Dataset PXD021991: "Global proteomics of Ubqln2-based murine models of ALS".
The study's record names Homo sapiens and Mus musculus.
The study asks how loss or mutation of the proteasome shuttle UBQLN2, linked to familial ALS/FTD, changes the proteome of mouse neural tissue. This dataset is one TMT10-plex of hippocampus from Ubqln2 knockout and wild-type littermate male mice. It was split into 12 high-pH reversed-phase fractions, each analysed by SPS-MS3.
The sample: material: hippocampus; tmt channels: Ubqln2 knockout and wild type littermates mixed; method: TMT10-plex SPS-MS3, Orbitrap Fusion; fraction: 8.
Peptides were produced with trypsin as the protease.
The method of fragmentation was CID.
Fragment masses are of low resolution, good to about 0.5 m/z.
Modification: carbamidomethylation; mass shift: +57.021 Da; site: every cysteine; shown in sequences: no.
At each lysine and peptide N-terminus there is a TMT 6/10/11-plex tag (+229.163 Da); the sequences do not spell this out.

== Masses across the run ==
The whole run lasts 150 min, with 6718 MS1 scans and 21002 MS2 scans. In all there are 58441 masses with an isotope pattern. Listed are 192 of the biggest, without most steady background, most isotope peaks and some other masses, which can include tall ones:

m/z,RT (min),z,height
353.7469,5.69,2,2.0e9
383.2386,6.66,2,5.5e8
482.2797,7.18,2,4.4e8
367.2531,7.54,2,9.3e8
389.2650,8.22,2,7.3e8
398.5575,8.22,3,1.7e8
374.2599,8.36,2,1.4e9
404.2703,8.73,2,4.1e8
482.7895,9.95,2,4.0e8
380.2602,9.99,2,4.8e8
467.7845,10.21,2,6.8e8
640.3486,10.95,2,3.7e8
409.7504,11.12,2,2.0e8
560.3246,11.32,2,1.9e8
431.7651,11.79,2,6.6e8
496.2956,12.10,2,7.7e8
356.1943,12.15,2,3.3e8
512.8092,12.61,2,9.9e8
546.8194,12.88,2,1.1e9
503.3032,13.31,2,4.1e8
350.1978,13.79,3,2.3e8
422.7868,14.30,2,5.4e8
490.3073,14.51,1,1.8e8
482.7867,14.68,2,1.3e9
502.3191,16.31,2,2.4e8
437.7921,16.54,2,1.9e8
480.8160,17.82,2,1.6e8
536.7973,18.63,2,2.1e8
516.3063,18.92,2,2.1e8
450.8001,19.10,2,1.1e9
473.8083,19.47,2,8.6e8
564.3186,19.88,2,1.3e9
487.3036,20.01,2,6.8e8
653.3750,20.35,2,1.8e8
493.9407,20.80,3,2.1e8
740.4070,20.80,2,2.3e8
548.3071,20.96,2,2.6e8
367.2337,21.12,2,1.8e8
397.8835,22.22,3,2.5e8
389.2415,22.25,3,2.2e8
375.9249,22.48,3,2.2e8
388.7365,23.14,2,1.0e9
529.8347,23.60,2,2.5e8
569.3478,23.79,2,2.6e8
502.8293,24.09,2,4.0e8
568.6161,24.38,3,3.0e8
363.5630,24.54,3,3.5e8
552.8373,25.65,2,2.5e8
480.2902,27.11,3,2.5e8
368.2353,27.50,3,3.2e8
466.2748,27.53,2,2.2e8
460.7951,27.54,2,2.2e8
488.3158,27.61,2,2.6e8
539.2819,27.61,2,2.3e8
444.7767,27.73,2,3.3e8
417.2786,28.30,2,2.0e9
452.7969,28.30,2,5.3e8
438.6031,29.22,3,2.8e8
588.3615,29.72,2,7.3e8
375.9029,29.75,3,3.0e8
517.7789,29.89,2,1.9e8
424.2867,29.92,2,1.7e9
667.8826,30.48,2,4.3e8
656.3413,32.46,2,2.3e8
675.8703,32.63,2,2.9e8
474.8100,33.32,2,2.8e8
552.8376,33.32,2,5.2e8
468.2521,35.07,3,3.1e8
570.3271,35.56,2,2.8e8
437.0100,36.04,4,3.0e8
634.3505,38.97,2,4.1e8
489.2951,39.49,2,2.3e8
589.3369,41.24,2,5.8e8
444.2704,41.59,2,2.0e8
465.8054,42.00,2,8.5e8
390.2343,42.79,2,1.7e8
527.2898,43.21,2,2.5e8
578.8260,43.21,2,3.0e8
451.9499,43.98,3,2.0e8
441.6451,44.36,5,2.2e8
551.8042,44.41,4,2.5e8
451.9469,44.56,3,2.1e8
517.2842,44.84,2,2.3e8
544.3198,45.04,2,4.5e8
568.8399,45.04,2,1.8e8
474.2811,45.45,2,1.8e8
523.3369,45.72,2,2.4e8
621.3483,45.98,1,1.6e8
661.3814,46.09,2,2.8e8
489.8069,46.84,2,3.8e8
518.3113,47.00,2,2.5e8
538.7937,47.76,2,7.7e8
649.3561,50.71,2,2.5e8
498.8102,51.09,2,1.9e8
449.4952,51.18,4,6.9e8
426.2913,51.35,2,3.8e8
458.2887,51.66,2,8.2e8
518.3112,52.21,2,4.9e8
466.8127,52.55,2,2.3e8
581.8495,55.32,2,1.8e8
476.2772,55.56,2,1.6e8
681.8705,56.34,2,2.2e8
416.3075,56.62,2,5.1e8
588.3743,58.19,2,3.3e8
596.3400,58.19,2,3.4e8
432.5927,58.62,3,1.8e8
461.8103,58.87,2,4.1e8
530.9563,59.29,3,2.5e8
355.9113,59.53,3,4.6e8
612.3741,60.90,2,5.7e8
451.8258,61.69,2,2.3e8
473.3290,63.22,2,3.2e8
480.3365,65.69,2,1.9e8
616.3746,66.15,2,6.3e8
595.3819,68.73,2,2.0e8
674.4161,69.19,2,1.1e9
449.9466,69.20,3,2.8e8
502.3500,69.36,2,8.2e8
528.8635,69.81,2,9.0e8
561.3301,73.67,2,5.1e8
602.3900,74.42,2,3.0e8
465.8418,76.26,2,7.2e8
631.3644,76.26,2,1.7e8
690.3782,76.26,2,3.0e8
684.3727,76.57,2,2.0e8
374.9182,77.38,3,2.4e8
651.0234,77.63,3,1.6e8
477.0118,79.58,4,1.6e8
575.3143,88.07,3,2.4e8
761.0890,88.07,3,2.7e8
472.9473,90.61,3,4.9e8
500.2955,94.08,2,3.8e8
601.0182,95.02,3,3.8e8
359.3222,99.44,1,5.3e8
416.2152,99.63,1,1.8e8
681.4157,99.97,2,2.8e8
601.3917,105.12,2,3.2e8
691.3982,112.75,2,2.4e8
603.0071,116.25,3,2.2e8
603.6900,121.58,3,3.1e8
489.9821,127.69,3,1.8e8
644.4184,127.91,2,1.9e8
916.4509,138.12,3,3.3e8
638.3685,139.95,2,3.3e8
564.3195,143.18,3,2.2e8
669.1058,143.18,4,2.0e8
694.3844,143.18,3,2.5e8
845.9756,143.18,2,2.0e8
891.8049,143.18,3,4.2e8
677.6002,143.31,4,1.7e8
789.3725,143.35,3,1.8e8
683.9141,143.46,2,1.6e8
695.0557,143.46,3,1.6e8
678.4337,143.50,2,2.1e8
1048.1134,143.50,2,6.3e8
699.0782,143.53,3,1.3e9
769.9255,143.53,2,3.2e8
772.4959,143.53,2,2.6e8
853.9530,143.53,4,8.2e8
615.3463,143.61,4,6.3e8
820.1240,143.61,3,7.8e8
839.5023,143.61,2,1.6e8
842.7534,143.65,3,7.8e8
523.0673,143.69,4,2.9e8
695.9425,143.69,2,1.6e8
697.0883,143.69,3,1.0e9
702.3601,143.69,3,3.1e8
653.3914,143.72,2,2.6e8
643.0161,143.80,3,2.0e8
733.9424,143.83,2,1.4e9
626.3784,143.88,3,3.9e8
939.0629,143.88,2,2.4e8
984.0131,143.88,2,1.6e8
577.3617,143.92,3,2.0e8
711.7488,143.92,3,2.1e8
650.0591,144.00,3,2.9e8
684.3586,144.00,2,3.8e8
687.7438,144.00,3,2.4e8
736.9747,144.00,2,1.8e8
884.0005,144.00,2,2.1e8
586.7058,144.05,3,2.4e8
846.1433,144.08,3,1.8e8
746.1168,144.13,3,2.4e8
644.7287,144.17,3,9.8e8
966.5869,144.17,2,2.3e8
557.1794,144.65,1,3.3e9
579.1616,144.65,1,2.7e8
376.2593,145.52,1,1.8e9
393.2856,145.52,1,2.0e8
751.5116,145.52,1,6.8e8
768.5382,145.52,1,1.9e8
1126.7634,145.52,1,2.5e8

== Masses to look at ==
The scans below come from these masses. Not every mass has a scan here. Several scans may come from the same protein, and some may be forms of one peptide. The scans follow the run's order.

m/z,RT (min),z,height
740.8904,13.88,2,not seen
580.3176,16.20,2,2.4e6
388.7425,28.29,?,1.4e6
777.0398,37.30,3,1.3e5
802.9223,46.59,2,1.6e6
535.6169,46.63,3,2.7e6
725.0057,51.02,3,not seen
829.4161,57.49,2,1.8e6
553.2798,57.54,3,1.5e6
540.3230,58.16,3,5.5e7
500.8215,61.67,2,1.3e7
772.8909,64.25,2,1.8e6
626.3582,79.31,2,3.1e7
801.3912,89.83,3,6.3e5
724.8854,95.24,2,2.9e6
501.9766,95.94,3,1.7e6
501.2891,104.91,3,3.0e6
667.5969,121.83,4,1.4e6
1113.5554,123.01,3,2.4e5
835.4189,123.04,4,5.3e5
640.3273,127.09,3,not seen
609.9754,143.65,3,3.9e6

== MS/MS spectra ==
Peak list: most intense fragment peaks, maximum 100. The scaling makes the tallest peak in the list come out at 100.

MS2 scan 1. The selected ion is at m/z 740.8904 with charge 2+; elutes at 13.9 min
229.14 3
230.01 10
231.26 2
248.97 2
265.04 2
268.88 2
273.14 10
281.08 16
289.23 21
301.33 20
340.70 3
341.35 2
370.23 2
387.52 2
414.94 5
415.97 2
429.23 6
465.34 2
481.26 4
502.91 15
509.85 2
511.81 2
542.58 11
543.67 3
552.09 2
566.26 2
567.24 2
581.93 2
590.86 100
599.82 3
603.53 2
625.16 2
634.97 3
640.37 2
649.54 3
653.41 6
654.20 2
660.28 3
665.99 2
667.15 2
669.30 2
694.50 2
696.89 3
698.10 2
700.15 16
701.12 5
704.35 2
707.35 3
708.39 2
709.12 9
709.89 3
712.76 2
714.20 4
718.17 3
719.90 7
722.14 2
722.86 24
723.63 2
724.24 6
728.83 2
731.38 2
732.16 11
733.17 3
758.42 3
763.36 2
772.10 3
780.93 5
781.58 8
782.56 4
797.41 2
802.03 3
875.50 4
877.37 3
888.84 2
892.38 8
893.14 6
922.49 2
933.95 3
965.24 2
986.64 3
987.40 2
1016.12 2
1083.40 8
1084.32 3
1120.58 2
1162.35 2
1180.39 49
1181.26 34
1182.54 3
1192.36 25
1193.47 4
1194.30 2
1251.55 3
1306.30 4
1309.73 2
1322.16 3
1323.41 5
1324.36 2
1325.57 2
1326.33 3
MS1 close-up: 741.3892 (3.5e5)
Interpretation: APPASQPAQDGGR (confidence 0.99)
Annotated peaks:
273.14: a1+
289.23: y3+
301.33: b1+
542.58: y11++
566.26: b4+
590.86: y12++
653.41: b5+
700.15: y7+
701.12: y7+ 13C
732.16: parent-H2O++
781.58: b6+
782.56: b6+ 13C
1083.40: y11+
1084.32: y11+ 13C
1180.39: y12+
1181.26: y12+ 13C
1192.36: b10+
1193.47: b10+ 13C

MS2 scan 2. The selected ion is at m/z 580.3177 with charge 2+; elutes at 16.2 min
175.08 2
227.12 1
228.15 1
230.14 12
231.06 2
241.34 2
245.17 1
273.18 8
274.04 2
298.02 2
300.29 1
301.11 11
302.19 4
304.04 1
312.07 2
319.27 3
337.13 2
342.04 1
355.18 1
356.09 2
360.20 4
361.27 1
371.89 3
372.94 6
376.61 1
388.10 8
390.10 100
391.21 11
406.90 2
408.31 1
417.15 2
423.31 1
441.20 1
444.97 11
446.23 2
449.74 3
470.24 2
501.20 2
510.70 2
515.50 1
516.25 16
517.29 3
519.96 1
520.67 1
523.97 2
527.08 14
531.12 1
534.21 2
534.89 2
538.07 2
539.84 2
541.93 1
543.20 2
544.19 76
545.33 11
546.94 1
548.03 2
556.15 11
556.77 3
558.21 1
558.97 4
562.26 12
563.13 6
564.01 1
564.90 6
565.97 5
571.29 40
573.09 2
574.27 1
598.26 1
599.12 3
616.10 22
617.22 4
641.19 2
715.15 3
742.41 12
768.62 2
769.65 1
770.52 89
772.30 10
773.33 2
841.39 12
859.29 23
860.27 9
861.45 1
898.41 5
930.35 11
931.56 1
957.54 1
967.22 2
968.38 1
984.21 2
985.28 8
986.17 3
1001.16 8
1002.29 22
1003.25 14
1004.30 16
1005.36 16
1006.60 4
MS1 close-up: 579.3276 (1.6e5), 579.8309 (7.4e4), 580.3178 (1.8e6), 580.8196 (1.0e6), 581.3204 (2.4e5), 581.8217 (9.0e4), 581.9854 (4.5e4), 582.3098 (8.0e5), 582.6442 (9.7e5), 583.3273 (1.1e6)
Interpretation: ASGVPEAGSR (confidence 0.99)
Annotated peaks:
175.08: y1+
273.18: a1+
301.11: b1+
360.20: a2+
388.10: b2+
390.10: y4+
391.21: y4+ 13C
516.25: a4+
544.19: b4+
545.33: b4+ 13C
571.29: parent-H2O++
599.12: y6-NH3+
616.10: y6+
617.22: y6+ 13C
641.19: b5+
772.30: y8+
773.33: y8+ 13C
841.39: b7+
859.29: y9+
860.27: y9+ 13C
898.41: b8+
985.28: b9+
986.17: b9+ 13C

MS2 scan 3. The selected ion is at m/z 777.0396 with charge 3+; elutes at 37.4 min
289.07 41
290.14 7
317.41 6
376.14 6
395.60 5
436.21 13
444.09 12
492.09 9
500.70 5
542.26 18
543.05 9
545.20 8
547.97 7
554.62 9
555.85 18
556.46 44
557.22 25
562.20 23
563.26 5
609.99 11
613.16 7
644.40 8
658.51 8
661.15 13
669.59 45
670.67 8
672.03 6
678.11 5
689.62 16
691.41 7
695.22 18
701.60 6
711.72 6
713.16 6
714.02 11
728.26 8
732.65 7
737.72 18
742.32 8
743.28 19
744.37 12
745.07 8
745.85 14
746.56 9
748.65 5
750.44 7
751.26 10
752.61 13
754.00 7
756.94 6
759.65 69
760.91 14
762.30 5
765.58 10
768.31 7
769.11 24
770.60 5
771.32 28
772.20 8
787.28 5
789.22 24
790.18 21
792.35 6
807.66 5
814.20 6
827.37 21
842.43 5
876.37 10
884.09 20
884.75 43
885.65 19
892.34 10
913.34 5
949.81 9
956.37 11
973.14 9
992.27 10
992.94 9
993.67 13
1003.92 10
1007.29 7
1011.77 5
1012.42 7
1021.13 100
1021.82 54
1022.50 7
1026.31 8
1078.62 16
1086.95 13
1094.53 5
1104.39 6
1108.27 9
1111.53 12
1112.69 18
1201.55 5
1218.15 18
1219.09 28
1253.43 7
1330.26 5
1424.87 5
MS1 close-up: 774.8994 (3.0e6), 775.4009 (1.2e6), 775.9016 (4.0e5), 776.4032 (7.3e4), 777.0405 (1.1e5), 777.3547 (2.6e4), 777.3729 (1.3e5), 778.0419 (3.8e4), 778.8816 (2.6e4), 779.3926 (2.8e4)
Interpretation: RFQQPPQPEGEEDASDGGR (confidence 0.99)
Annotated peaks:
289.07: y3+
492.09: b6++
556.46: b7++
562.20: y6+
563.26: y6+ 13C
609.99: y12++
661.15: b3+
669.59: b9++
789.22: b4+ or y8-NH3+
884.75: b13++
992.27: y10+
1021.13: b16++
1094.53: b7-NH3+
1111.53: b7+

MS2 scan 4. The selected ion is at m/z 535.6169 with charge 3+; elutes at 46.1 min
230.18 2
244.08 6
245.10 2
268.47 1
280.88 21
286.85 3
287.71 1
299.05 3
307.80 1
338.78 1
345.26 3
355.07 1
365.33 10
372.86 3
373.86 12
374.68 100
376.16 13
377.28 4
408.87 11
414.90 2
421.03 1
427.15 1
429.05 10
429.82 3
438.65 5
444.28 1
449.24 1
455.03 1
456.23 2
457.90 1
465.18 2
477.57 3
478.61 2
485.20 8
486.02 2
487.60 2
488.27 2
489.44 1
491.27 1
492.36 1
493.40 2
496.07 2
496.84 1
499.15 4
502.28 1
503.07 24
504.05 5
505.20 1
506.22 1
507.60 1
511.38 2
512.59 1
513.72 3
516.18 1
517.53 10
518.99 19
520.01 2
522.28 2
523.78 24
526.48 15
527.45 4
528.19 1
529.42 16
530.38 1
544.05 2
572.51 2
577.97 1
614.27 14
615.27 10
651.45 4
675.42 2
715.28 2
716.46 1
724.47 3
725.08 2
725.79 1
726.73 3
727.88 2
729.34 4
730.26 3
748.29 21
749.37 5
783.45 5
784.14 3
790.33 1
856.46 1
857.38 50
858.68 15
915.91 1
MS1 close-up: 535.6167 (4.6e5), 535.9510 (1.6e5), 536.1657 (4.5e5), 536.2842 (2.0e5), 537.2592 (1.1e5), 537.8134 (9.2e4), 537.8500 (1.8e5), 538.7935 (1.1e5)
Interpretation: ALAEDQPDCK (confidence 0.99)
Annotated peaks:
365.33: b5++
374.68: y4++
376.16: y1+
377.28: y1+ 13C
429.05: b6++
438.65: y5++
485.20: b3+
486.02: b3+ 13C
496.07: y6++
526.48: b8-H2O++
614.27: b4+
729.34: b5+
748.29: y4+
749.37: y4+ 13C
857.38: b6+

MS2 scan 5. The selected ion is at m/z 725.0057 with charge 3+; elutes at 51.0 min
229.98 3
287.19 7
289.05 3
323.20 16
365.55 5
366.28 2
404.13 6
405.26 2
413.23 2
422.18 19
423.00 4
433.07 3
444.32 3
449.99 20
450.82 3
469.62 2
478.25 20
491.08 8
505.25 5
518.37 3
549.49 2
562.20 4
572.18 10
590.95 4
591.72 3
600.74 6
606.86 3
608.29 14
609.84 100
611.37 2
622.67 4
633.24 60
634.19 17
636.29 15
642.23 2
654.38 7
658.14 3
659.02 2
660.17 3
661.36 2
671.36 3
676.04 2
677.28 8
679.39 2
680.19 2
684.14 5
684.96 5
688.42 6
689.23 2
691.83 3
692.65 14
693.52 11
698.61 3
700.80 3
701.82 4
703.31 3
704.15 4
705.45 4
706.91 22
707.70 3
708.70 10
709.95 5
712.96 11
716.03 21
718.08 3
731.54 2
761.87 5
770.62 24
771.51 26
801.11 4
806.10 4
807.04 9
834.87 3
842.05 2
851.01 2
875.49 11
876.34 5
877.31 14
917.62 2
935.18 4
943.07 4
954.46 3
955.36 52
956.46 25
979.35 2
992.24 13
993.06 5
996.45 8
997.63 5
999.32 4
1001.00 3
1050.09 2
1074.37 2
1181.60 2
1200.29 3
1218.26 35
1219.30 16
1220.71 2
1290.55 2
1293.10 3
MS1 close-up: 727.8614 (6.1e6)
Compared with scan 3, the neutral mass is about 156.10 Da lighter. Shared peaks include scan 3's y3+, y6+, y10+ and y12++. Shifted by that mass, divided by the ion's charge: that scan's b3+ to 505.25 (b2+ here), b7+ to 955.36 (b6+ here), b7++ to 478.25 (b6++ here).
Interpretation: FQQPPQPEGEEDASDGGR (confidence 0.99)
Annotated peaks:
289.05: y3+
404.13: y4+
405.26: y4+ 13C
478.25: b6++
491.08: y5+
505.25: b2+
562.20: y6+
609.84: y12++
633.24: b3+
634.19: b3+ 13C
677.28: y7+
770.62: y15++
806.10: y8+
834.87: y16++
935.18: y9+
955.36: b6+
956.46: b6+ 13C
992.24: y10+
993.06: y10+ 13C
1181.60: b8+
1218.26: y12+
1219.30: y12+ 13C

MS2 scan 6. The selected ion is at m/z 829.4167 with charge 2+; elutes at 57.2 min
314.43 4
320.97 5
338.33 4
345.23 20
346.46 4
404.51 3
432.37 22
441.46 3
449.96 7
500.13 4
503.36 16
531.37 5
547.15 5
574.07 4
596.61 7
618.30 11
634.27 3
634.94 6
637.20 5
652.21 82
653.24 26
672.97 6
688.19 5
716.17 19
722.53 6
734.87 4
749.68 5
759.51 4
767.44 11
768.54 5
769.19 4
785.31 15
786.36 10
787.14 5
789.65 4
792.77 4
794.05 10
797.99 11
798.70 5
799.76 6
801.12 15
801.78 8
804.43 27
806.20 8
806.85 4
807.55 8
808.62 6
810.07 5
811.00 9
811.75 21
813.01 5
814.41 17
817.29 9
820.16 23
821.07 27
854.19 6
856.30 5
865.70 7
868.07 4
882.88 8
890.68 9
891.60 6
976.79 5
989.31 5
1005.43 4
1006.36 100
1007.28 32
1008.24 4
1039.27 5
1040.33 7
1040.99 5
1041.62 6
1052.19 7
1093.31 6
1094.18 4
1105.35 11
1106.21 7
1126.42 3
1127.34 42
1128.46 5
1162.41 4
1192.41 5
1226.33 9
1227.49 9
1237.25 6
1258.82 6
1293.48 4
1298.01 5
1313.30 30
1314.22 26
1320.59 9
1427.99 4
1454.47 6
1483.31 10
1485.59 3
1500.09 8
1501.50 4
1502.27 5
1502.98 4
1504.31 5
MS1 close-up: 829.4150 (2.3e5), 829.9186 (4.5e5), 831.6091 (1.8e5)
Interpretation: DSVSSVSDVSQYR (confidence 0.99)
Annotated peaks:
320.97: y2-NH3+
345.23: b1+
503.36: a3+
531.37: b3+
618.30: b4+
634.27: y5-H2O+
652.21: y5+
653.24: y5+ 13C
767.44: y6+
768.54: y6+ 13C
804.43: b6+
820.16: parent-H2O++
854.19: y7+
1006.36: b8+
1007.28: b8+ 13C
1040.33: y9+
1105.35: b9+
1106.21: b9+ 13C
1127.34: y10+
1128.46: y10+ 13C
1192.41: b10+
1226.33: y11+
1313.30: y12+
1314.22: y12+ 13C
1320.59: b11+

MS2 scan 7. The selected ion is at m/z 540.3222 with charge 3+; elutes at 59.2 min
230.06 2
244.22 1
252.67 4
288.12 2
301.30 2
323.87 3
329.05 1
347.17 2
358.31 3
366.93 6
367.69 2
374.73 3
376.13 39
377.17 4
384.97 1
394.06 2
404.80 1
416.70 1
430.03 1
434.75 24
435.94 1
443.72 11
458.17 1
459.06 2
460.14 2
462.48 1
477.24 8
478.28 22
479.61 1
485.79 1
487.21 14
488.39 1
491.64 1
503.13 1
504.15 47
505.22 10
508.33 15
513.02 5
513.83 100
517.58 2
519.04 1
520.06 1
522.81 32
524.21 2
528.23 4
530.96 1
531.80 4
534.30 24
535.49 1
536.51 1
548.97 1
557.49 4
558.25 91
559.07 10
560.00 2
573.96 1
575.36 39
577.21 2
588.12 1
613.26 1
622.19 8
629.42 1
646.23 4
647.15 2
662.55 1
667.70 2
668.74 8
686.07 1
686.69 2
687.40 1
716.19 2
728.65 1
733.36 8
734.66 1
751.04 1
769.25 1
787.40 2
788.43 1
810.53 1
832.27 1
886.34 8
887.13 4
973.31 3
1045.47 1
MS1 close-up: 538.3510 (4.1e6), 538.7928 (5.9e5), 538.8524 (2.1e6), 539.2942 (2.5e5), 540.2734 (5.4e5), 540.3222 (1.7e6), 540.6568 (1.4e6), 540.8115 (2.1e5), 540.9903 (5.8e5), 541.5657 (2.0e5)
Interpretation: SQQLTVSAAQK (confidence 0.99)
Annotated peaks:
252.67: y2++
288.12: y3++
376.13: y1+
377.17: y1+ 13C
434.75: b6-H2O++
443.72: b6++
478.28: b7-H2O++
487.21: b7++ or y2-NH3+
504.15: y2+
505.22: y2+ 13C
513.83: b8-H2O++
522.81: b8++
524.21: y8++
534.30: parent-H2O+++
558.25: b9++
575.36: y3+
622.19: b10++
646.23: y4+
647.15: y4+ 13C
733.36: y5+
886.34: b6+
973.31: b7+

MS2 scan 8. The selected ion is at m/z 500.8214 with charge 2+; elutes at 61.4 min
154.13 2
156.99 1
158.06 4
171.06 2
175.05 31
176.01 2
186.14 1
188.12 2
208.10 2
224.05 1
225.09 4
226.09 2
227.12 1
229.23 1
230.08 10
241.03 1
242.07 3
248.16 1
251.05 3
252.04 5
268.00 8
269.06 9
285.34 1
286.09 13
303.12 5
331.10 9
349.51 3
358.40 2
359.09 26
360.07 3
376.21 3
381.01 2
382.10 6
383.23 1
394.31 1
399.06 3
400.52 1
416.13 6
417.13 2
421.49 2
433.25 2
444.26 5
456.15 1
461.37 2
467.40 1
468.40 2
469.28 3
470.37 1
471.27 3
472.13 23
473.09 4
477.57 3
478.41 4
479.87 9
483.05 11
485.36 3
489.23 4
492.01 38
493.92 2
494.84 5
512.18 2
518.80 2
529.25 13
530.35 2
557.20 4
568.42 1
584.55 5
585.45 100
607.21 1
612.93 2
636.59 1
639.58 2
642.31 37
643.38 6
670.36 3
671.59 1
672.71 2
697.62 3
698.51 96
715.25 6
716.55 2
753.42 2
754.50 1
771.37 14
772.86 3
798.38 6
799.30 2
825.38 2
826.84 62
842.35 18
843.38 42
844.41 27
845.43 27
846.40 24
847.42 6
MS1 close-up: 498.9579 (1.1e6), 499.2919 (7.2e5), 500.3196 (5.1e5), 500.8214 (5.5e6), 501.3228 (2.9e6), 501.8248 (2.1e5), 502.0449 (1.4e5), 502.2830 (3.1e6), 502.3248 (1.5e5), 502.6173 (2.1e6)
Interpretation: ELLIAGR (confidence 0.90)
Annotated peaks:
158.06: y1-NH3+
175.05: y1+
286.09: y3-NH3+
303.12: y3+
331.10: a1+
359.09: b1+
360.07: b1+ 13C
416.13: y4+
417.13: y4+ 13C
444.26: a2+
472.13: b2+
473.09: b2+ 13C
492.01: parent-H2O++
529.25: y5+
530.35: y5+ 13C
557.20: a3+
585.45: b3+
642.31: y6+
643.38: y6+ 13C
670.36: a4+
698.51: b4+

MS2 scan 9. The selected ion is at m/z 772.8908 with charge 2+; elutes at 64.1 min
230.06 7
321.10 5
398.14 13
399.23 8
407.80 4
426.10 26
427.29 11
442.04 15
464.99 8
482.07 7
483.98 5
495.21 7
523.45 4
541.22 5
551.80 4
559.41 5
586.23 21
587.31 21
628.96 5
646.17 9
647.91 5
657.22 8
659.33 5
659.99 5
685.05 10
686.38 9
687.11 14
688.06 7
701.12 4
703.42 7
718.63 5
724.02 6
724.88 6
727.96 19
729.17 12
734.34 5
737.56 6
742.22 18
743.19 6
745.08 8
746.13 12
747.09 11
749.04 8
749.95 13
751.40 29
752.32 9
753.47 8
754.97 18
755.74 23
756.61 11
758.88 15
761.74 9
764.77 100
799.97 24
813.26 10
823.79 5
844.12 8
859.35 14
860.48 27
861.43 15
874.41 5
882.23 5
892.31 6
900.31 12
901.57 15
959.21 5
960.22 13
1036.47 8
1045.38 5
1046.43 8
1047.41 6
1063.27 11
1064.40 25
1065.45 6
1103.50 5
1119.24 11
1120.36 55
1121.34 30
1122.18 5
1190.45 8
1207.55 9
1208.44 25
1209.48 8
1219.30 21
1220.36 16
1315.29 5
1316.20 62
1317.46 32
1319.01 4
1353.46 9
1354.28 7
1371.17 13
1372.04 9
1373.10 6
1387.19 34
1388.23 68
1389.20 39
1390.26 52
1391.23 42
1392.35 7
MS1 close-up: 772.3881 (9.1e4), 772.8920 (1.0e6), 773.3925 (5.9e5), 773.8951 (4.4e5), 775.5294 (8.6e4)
Interpretation: PVCVNTYGSYR (confidence 0.99)
Annotated peaks:
321.10: y2-NH3+
398.14: a2+
426.10: b2+
482.07: y4+
586.23: b3+
657.22: a4+
685.05: b4+
746.13: y6+
764.77: parent-NH3++
860.48: y7+
861.43: y7+ 13C
882.23: b6-H2O+
900.31: b6+
959.21: y8+
1045.38: b7-H2O+
1046.43: b7-NH3+
1047.41: b7-NH3+ 13C
1063.27: b7+
1103.50: b8-NH3+
1119.24: y9+
1120.36: b8+
1121.34: b8+ 13C
1190.45: b9-NH3+
1207.55: b9+
1353.46: b10-NH3+
1354.28: b10-NH3+ 13C

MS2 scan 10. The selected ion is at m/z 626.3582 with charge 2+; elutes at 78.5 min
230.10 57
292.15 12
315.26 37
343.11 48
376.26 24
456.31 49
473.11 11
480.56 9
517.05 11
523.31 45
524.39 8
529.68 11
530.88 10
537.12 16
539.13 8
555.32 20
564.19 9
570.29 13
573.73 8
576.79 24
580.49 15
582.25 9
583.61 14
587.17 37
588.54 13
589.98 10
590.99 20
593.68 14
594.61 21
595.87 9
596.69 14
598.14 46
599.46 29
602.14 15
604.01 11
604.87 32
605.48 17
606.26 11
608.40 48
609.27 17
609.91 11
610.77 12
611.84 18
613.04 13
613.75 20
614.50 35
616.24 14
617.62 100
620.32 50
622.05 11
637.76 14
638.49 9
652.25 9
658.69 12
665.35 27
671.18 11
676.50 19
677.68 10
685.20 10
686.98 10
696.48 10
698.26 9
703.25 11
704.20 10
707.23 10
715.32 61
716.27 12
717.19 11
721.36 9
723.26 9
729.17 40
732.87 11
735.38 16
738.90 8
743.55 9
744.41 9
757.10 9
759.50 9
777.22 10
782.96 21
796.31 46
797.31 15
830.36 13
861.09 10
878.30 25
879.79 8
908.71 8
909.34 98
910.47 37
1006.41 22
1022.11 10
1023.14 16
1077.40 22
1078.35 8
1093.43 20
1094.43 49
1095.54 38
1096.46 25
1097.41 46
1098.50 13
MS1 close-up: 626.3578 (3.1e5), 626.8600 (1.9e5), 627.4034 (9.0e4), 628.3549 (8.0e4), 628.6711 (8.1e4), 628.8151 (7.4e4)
Interpretation: ILMQYQAR (confidence 0.99)
Annotated peaks:
315.26: a1+
343.11: b1+
456.31: b2+
537.12: y4+
587.17: b3+
617.62: parent-H2O++
665.35: y5+
698.26: b4-NH3+
715.32: b4+
716.27: b4+ 13C
796.31: y6+
797.31: y6+ 13C
878.30: b5+
909.34: y7+
910.47: y7+ 13C
1006.41: b6+
1077.40: b7+
1078.35: b7+ 13C

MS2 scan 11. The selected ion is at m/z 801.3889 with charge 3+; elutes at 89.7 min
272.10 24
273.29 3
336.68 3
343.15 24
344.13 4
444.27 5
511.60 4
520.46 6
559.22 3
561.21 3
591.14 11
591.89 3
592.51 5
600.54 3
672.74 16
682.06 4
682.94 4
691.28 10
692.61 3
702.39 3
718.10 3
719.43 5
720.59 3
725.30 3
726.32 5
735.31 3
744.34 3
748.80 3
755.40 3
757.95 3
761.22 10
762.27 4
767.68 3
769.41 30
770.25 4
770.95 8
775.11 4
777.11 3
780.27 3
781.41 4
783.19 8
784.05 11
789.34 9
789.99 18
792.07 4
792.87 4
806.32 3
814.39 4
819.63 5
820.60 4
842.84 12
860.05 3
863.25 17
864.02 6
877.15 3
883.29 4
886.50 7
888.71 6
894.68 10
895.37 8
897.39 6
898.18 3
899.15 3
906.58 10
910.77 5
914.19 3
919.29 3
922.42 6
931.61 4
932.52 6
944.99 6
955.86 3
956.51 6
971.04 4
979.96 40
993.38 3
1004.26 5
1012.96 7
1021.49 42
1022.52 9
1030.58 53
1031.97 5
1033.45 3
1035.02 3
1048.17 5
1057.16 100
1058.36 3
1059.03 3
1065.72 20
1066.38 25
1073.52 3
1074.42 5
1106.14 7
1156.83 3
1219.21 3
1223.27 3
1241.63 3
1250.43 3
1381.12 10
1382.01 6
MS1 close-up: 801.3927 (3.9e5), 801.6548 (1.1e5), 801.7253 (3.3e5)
Interpretation: PSFSNTPNSGYSQSQFTAPR (confidence 0.99)
Annotated peaks:
272.10: y2+
343.15: y3+
444.27: y4+
561.21: b3+
591.14: y5+
691.28: b11++
744.34: b5-H2O+
761.22: y14-H2O++
789.34: y7-NH3+
789.99: b13-H2O++
806.32: y7+
842.84: b14++
863.25: b6+
906.58: b15++
979.96: b16++
1021.49: y9+
1022.52: y9+ 13C
1030.58: b17++
1057.16: b18-H2O++
1066.38: b18++
1074.42: b8+
1241.63: y11+

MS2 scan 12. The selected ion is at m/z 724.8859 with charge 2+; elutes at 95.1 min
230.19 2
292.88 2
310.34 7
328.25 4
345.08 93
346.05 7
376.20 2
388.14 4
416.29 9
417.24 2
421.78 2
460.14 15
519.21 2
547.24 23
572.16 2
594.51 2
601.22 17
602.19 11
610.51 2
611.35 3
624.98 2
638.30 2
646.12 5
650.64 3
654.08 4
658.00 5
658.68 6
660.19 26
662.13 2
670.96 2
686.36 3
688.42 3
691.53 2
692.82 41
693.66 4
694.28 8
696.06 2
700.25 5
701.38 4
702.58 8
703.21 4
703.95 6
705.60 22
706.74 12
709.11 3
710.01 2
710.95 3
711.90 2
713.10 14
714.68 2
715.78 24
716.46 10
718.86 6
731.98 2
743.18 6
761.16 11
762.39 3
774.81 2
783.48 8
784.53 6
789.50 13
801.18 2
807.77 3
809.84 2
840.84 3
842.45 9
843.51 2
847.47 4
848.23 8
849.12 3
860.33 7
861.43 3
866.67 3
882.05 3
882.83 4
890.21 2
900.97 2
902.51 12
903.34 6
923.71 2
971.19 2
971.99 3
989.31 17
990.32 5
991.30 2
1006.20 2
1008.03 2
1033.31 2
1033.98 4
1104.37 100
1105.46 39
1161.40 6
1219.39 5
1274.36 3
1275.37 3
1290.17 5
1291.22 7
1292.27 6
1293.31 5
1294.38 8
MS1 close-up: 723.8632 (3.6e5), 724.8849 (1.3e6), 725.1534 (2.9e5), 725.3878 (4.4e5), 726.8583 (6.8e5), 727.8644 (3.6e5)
Interpretation: DAMITVEDGIR (confidence 0.99)
Annotated peaks:
345.08: y3+ or b1+
388.14: a2+
416.29: b2+
417.24: b2+ 13C
460.14: y4+
519.21: a3+
547.24: b3+
572.16: y5-NH3+
660.19: b4+
715.78: parent-H2O++
743.18: b5-H2O+
761.16: b5+
789.50: y7+
842.45: b6-H2O+
843.51: b6-H2O+ 13C
860.33: b6+
861.43: b6+ 13C
902.51: y8+
903.34: y8+ 13C
989.31: b7+
990.32: b7+ 13C
1033.31: y9+
1104.37: y10+
1105.46: y10+ 13C
1161.40: b9+

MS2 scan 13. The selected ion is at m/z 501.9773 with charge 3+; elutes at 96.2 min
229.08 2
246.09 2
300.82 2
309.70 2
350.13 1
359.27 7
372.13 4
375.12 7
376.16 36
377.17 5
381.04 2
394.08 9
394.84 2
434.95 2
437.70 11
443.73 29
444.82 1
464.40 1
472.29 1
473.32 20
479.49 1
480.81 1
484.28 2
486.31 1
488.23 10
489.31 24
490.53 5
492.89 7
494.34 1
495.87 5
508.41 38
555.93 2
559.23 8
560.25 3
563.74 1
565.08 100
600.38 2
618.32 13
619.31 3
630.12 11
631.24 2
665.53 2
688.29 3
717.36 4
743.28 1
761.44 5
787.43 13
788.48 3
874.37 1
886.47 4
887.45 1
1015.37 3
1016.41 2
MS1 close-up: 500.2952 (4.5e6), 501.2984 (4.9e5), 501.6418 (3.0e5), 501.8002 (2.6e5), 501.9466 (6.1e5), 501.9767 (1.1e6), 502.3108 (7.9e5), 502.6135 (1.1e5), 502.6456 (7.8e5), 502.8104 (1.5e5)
Interpretation: NVSTGVVELK (confidence 0.99)
Annotated peaks:
376.16: y1+
377.17: y1+ 13C
394.08: b6++
437.70: y6++
443.73: b7++
488.23: y7++
489.31: y2+
495.87: parent-H2O+++
508.41: b8++
565.08: b9++
618.32: y3+
619.31: y3+ 13C
688.29: b5+
717.36: y4+
787.43: b6+
788.48: b6+ 13C
886.47: b7+
887.45: b7+ 13C
1015.37: b8+
1016.41: b8+ 13C

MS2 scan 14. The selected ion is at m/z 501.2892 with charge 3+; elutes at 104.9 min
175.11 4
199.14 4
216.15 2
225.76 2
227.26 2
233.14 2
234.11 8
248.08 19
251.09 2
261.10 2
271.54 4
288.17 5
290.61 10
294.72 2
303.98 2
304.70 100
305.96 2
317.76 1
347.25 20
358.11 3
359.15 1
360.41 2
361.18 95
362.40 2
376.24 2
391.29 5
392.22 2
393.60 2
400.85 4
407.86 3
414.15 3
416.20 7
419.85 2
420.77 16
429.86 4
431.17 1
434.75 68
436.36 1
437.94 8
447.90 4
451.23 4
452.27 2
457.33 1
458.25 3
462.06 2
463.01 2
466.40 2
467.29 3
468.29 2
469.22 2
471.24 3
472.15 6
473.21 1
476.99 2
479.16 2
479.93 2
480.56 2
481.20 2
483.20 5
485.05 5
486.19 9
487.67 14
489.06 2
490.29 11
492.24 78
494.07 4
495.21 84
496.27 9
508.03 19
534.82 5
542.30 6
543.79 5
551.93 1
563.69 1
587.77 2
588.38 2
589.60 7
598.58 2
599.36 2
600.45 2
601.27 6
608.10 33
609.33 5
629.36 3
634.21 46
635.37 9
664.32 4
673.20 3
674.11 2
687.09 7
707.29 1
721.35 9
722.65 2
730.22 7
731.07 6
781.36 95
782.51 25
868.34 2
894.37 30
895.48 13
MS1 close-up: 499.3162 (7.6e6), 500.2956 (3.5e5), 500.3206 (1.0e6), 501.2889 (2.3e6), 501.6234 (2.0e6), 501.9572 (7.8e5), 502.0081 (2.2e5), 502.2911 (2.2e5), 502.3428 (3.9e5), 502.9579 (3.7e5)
Interpretation: QHLLFMSQIR (confidence 0.99)
Annotated peaks:
175.11: y1+
248.08: b2++
288.17: y2+
304.70: b3++
358.11: b1+
361.18: b4++
391.29: y6++
416.20: y3+
434.75: b5++
467.29: a2+
486.19: y4-NH3+
495.21: b2+
496.27: b2+ 13C
543.79: b7++
608.10: b8++ or b3+
634.21: y5+
635.37: y5+ 13C
664.32: b9++
721.35: b4+
781.36: y6+
782.51: y6+ 13C
894.37: y7+
895.48: y7+ 13C

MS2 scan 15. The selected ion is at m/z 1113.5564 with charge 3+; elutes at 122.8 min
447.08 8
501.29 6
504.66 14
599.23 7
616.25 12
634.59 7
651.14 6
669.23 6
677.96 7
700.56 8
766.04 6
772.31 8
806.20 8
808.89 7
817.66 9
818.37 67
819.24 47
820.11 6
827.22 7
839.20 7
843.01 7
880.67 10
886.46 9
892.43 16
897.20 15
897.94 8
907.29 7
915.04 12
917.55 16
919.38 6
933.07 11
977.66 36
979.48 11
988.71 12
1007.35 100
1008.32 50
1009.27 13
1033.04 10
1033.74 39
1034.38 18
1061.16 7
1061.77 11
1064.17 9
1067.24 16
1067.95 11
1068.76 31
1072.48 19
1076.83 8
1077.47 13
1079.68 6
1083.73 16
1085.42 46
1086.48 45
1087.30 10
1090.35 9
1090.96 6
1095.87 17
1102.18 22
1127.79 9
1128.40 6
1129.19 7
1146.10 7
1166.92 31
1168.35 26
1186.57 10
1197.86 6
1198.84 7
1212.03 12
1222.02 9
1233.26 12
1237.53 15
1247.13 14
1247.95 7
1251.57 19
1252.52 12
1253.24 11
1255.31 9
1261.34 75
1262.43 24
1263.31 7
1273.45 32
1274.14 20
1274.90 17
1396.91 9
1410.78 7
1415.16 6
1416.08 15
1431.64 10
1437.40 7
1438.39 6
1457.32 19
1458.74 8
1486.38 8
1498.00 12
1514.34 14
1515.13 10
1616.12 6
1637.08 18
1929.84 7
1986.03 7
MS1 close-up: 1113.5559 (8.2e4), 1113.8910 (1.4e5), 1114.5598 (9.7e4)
Interpretation: DRDFEDPYSGGPSASAALSTPAVPGPTPPPR (confidence 0.99)
Annotated peaks:
501.29: b2+
599.23: b3-NH3+
616.25: b3+
677.96: b9++
818.37: y8+
892.43: b5+
917.55: y9+
1007.35: b6+
1008.32: b6+ 13C
1033.74: b18++
1067.95: b19-H2O++
1077.47: b19++
1085.42: y11+
1127.79: b20++
1166.92: y25++ or b21-H2O++
1186.57: y12+
1212.03: b22++
1261.34: b23++
1273.45: y13+
1410.78: y29-H2O++
1437.40: b27++
1498.00: y30++

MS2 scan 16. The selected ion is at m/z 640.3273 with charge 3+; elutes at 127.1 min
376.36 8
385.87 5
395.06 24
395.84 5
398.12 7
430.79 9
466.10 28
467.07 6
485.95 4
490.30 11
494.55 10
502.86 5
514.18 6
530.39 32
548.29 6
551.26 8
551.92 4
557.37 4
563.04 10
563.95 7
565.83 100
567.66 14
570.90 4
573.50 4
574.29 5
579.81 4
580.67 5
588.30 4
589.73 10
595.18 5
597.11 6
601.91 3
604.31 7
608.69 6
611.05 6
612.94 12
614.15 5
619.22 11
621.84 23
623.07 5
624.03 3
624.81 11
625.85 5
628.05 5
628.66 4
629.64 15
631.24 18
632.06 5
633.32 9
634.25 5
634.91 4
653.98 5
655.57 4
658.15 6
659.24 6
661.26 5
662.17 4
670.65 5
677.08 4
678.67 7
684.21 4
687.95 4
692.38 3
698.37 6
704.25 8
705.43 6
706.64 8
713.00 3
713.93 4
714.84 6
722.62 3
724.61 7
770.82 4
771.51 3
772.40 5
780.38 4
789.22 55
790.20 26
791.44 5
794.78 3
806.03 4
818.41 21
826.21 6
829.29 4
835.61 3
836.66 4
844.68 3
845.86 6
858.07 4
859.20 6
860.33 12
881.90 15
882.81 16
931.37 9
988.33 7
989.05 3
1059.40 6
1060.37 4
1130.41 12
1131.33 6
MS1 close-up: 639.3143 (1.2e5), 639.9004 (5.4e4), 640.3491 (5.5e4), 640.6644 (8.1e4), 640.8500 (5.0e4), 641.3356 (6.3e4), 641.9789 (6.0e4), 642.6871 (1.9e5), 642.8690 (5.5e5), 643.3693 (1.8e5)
Interpretation: CEWLIQAPEPYQR (confidence 0.99)
Annotated peaks:
395.06: y6++
430.79: y7++
466.10: y3+
467.07: y3+ 13C
494.55: y8++
530.39: b6++
551.26: y9++
563.04: y4+
565.83: b7++
789.22: y6+
790.20: y6+ 13C
818.41: b4+
860.33: y7+
931.37: b5+
988.33: y8+
1059.40: b6+
1060.37: b6+ 13C
1130.41: b7+
1131.33: b7+ 13C

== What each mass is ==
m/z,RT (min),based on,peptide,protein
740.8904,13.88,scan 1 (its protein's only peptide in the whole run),APPASQPAQDGGR,Carnmt1 (rests on one peptide)
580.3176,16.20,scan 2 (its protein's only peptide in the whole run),ASGVPEAGSR,Shisa6 (rests on one peptide)
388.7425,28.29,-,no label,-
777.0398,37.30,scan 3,RFQQPPQPEGEEDASDGGR,Nsun2
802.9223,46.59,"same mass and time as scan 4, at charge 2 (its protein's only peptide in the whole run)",ALAEDQPDCK,Crppa (rests on one peptide)
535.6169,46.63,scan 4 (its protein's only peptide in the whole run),ALAEDQPDCK,Crppa (rests on one peptide)
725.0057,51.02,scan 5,FQQPPQPEGEEDASDGGR,Nsun2
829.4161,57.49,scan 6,DSVSSVSDVSQYR,Eps8
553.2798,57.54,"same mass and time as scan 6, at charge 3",DSVSSVSDVSQYR,Eps8
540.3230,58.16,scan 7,SQQLTVSAAQK,Syngap1
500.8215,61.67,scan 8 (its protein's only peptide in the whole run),ELLIAGR,Slc5a4a (or a close relative) (rests on one peptide)
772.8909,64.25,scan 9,PVCVNTYGSYR,Crtac1
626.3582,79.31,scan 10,ILMQYQAR,Syngap1
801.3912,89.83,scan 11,PSFSNTPNSGYSQSQFTAPR,Caprin1
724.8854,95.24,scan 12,DAMITVEDGIR,Eps8
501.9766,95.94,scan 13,NVSTGVVELK,Syt12
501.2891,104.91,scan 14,QHLLFMSQIR,Klc2
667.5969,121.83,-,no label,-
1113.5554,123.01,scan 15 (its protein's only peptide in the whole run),DRDFEDPYSGGPSASAALSTPAVPGPTPPPR,Shf (rests on one peptide)
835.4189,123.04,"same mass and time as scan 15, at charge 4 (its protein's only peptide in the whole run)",DRDFEDPYSGGPSASAALSTPAVPGPTPPPR,Shf (rests on one peptide)
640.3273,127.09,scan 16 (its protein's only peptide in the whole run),CEWLIQAPEPYQR,Nrp1 (rests on one peptide)
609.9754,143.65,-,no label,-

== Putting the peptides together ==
- Scans 3 and 5: 2 peptides of RNA cytosine C(5)-methyltransferase NSUN2 (Nsun2, Q1HFZ0). These scans cover residues 9-27 of its 757 residues.
- Scans 6 and 12: 2 peptides of Epidermal growth factor receptor kinase substrate 8 (Eps8, Q08509). These scans cover residues 54-66 and 79-89 of its 821 residues.
- Scans 7 and 10: 2 peptides of Ras/Rap GTPase-activating protein SynGAP (Syngap1, F6SEU4). These scans cover residues 1070-1080 and 1230-1237 of its 1340 residues.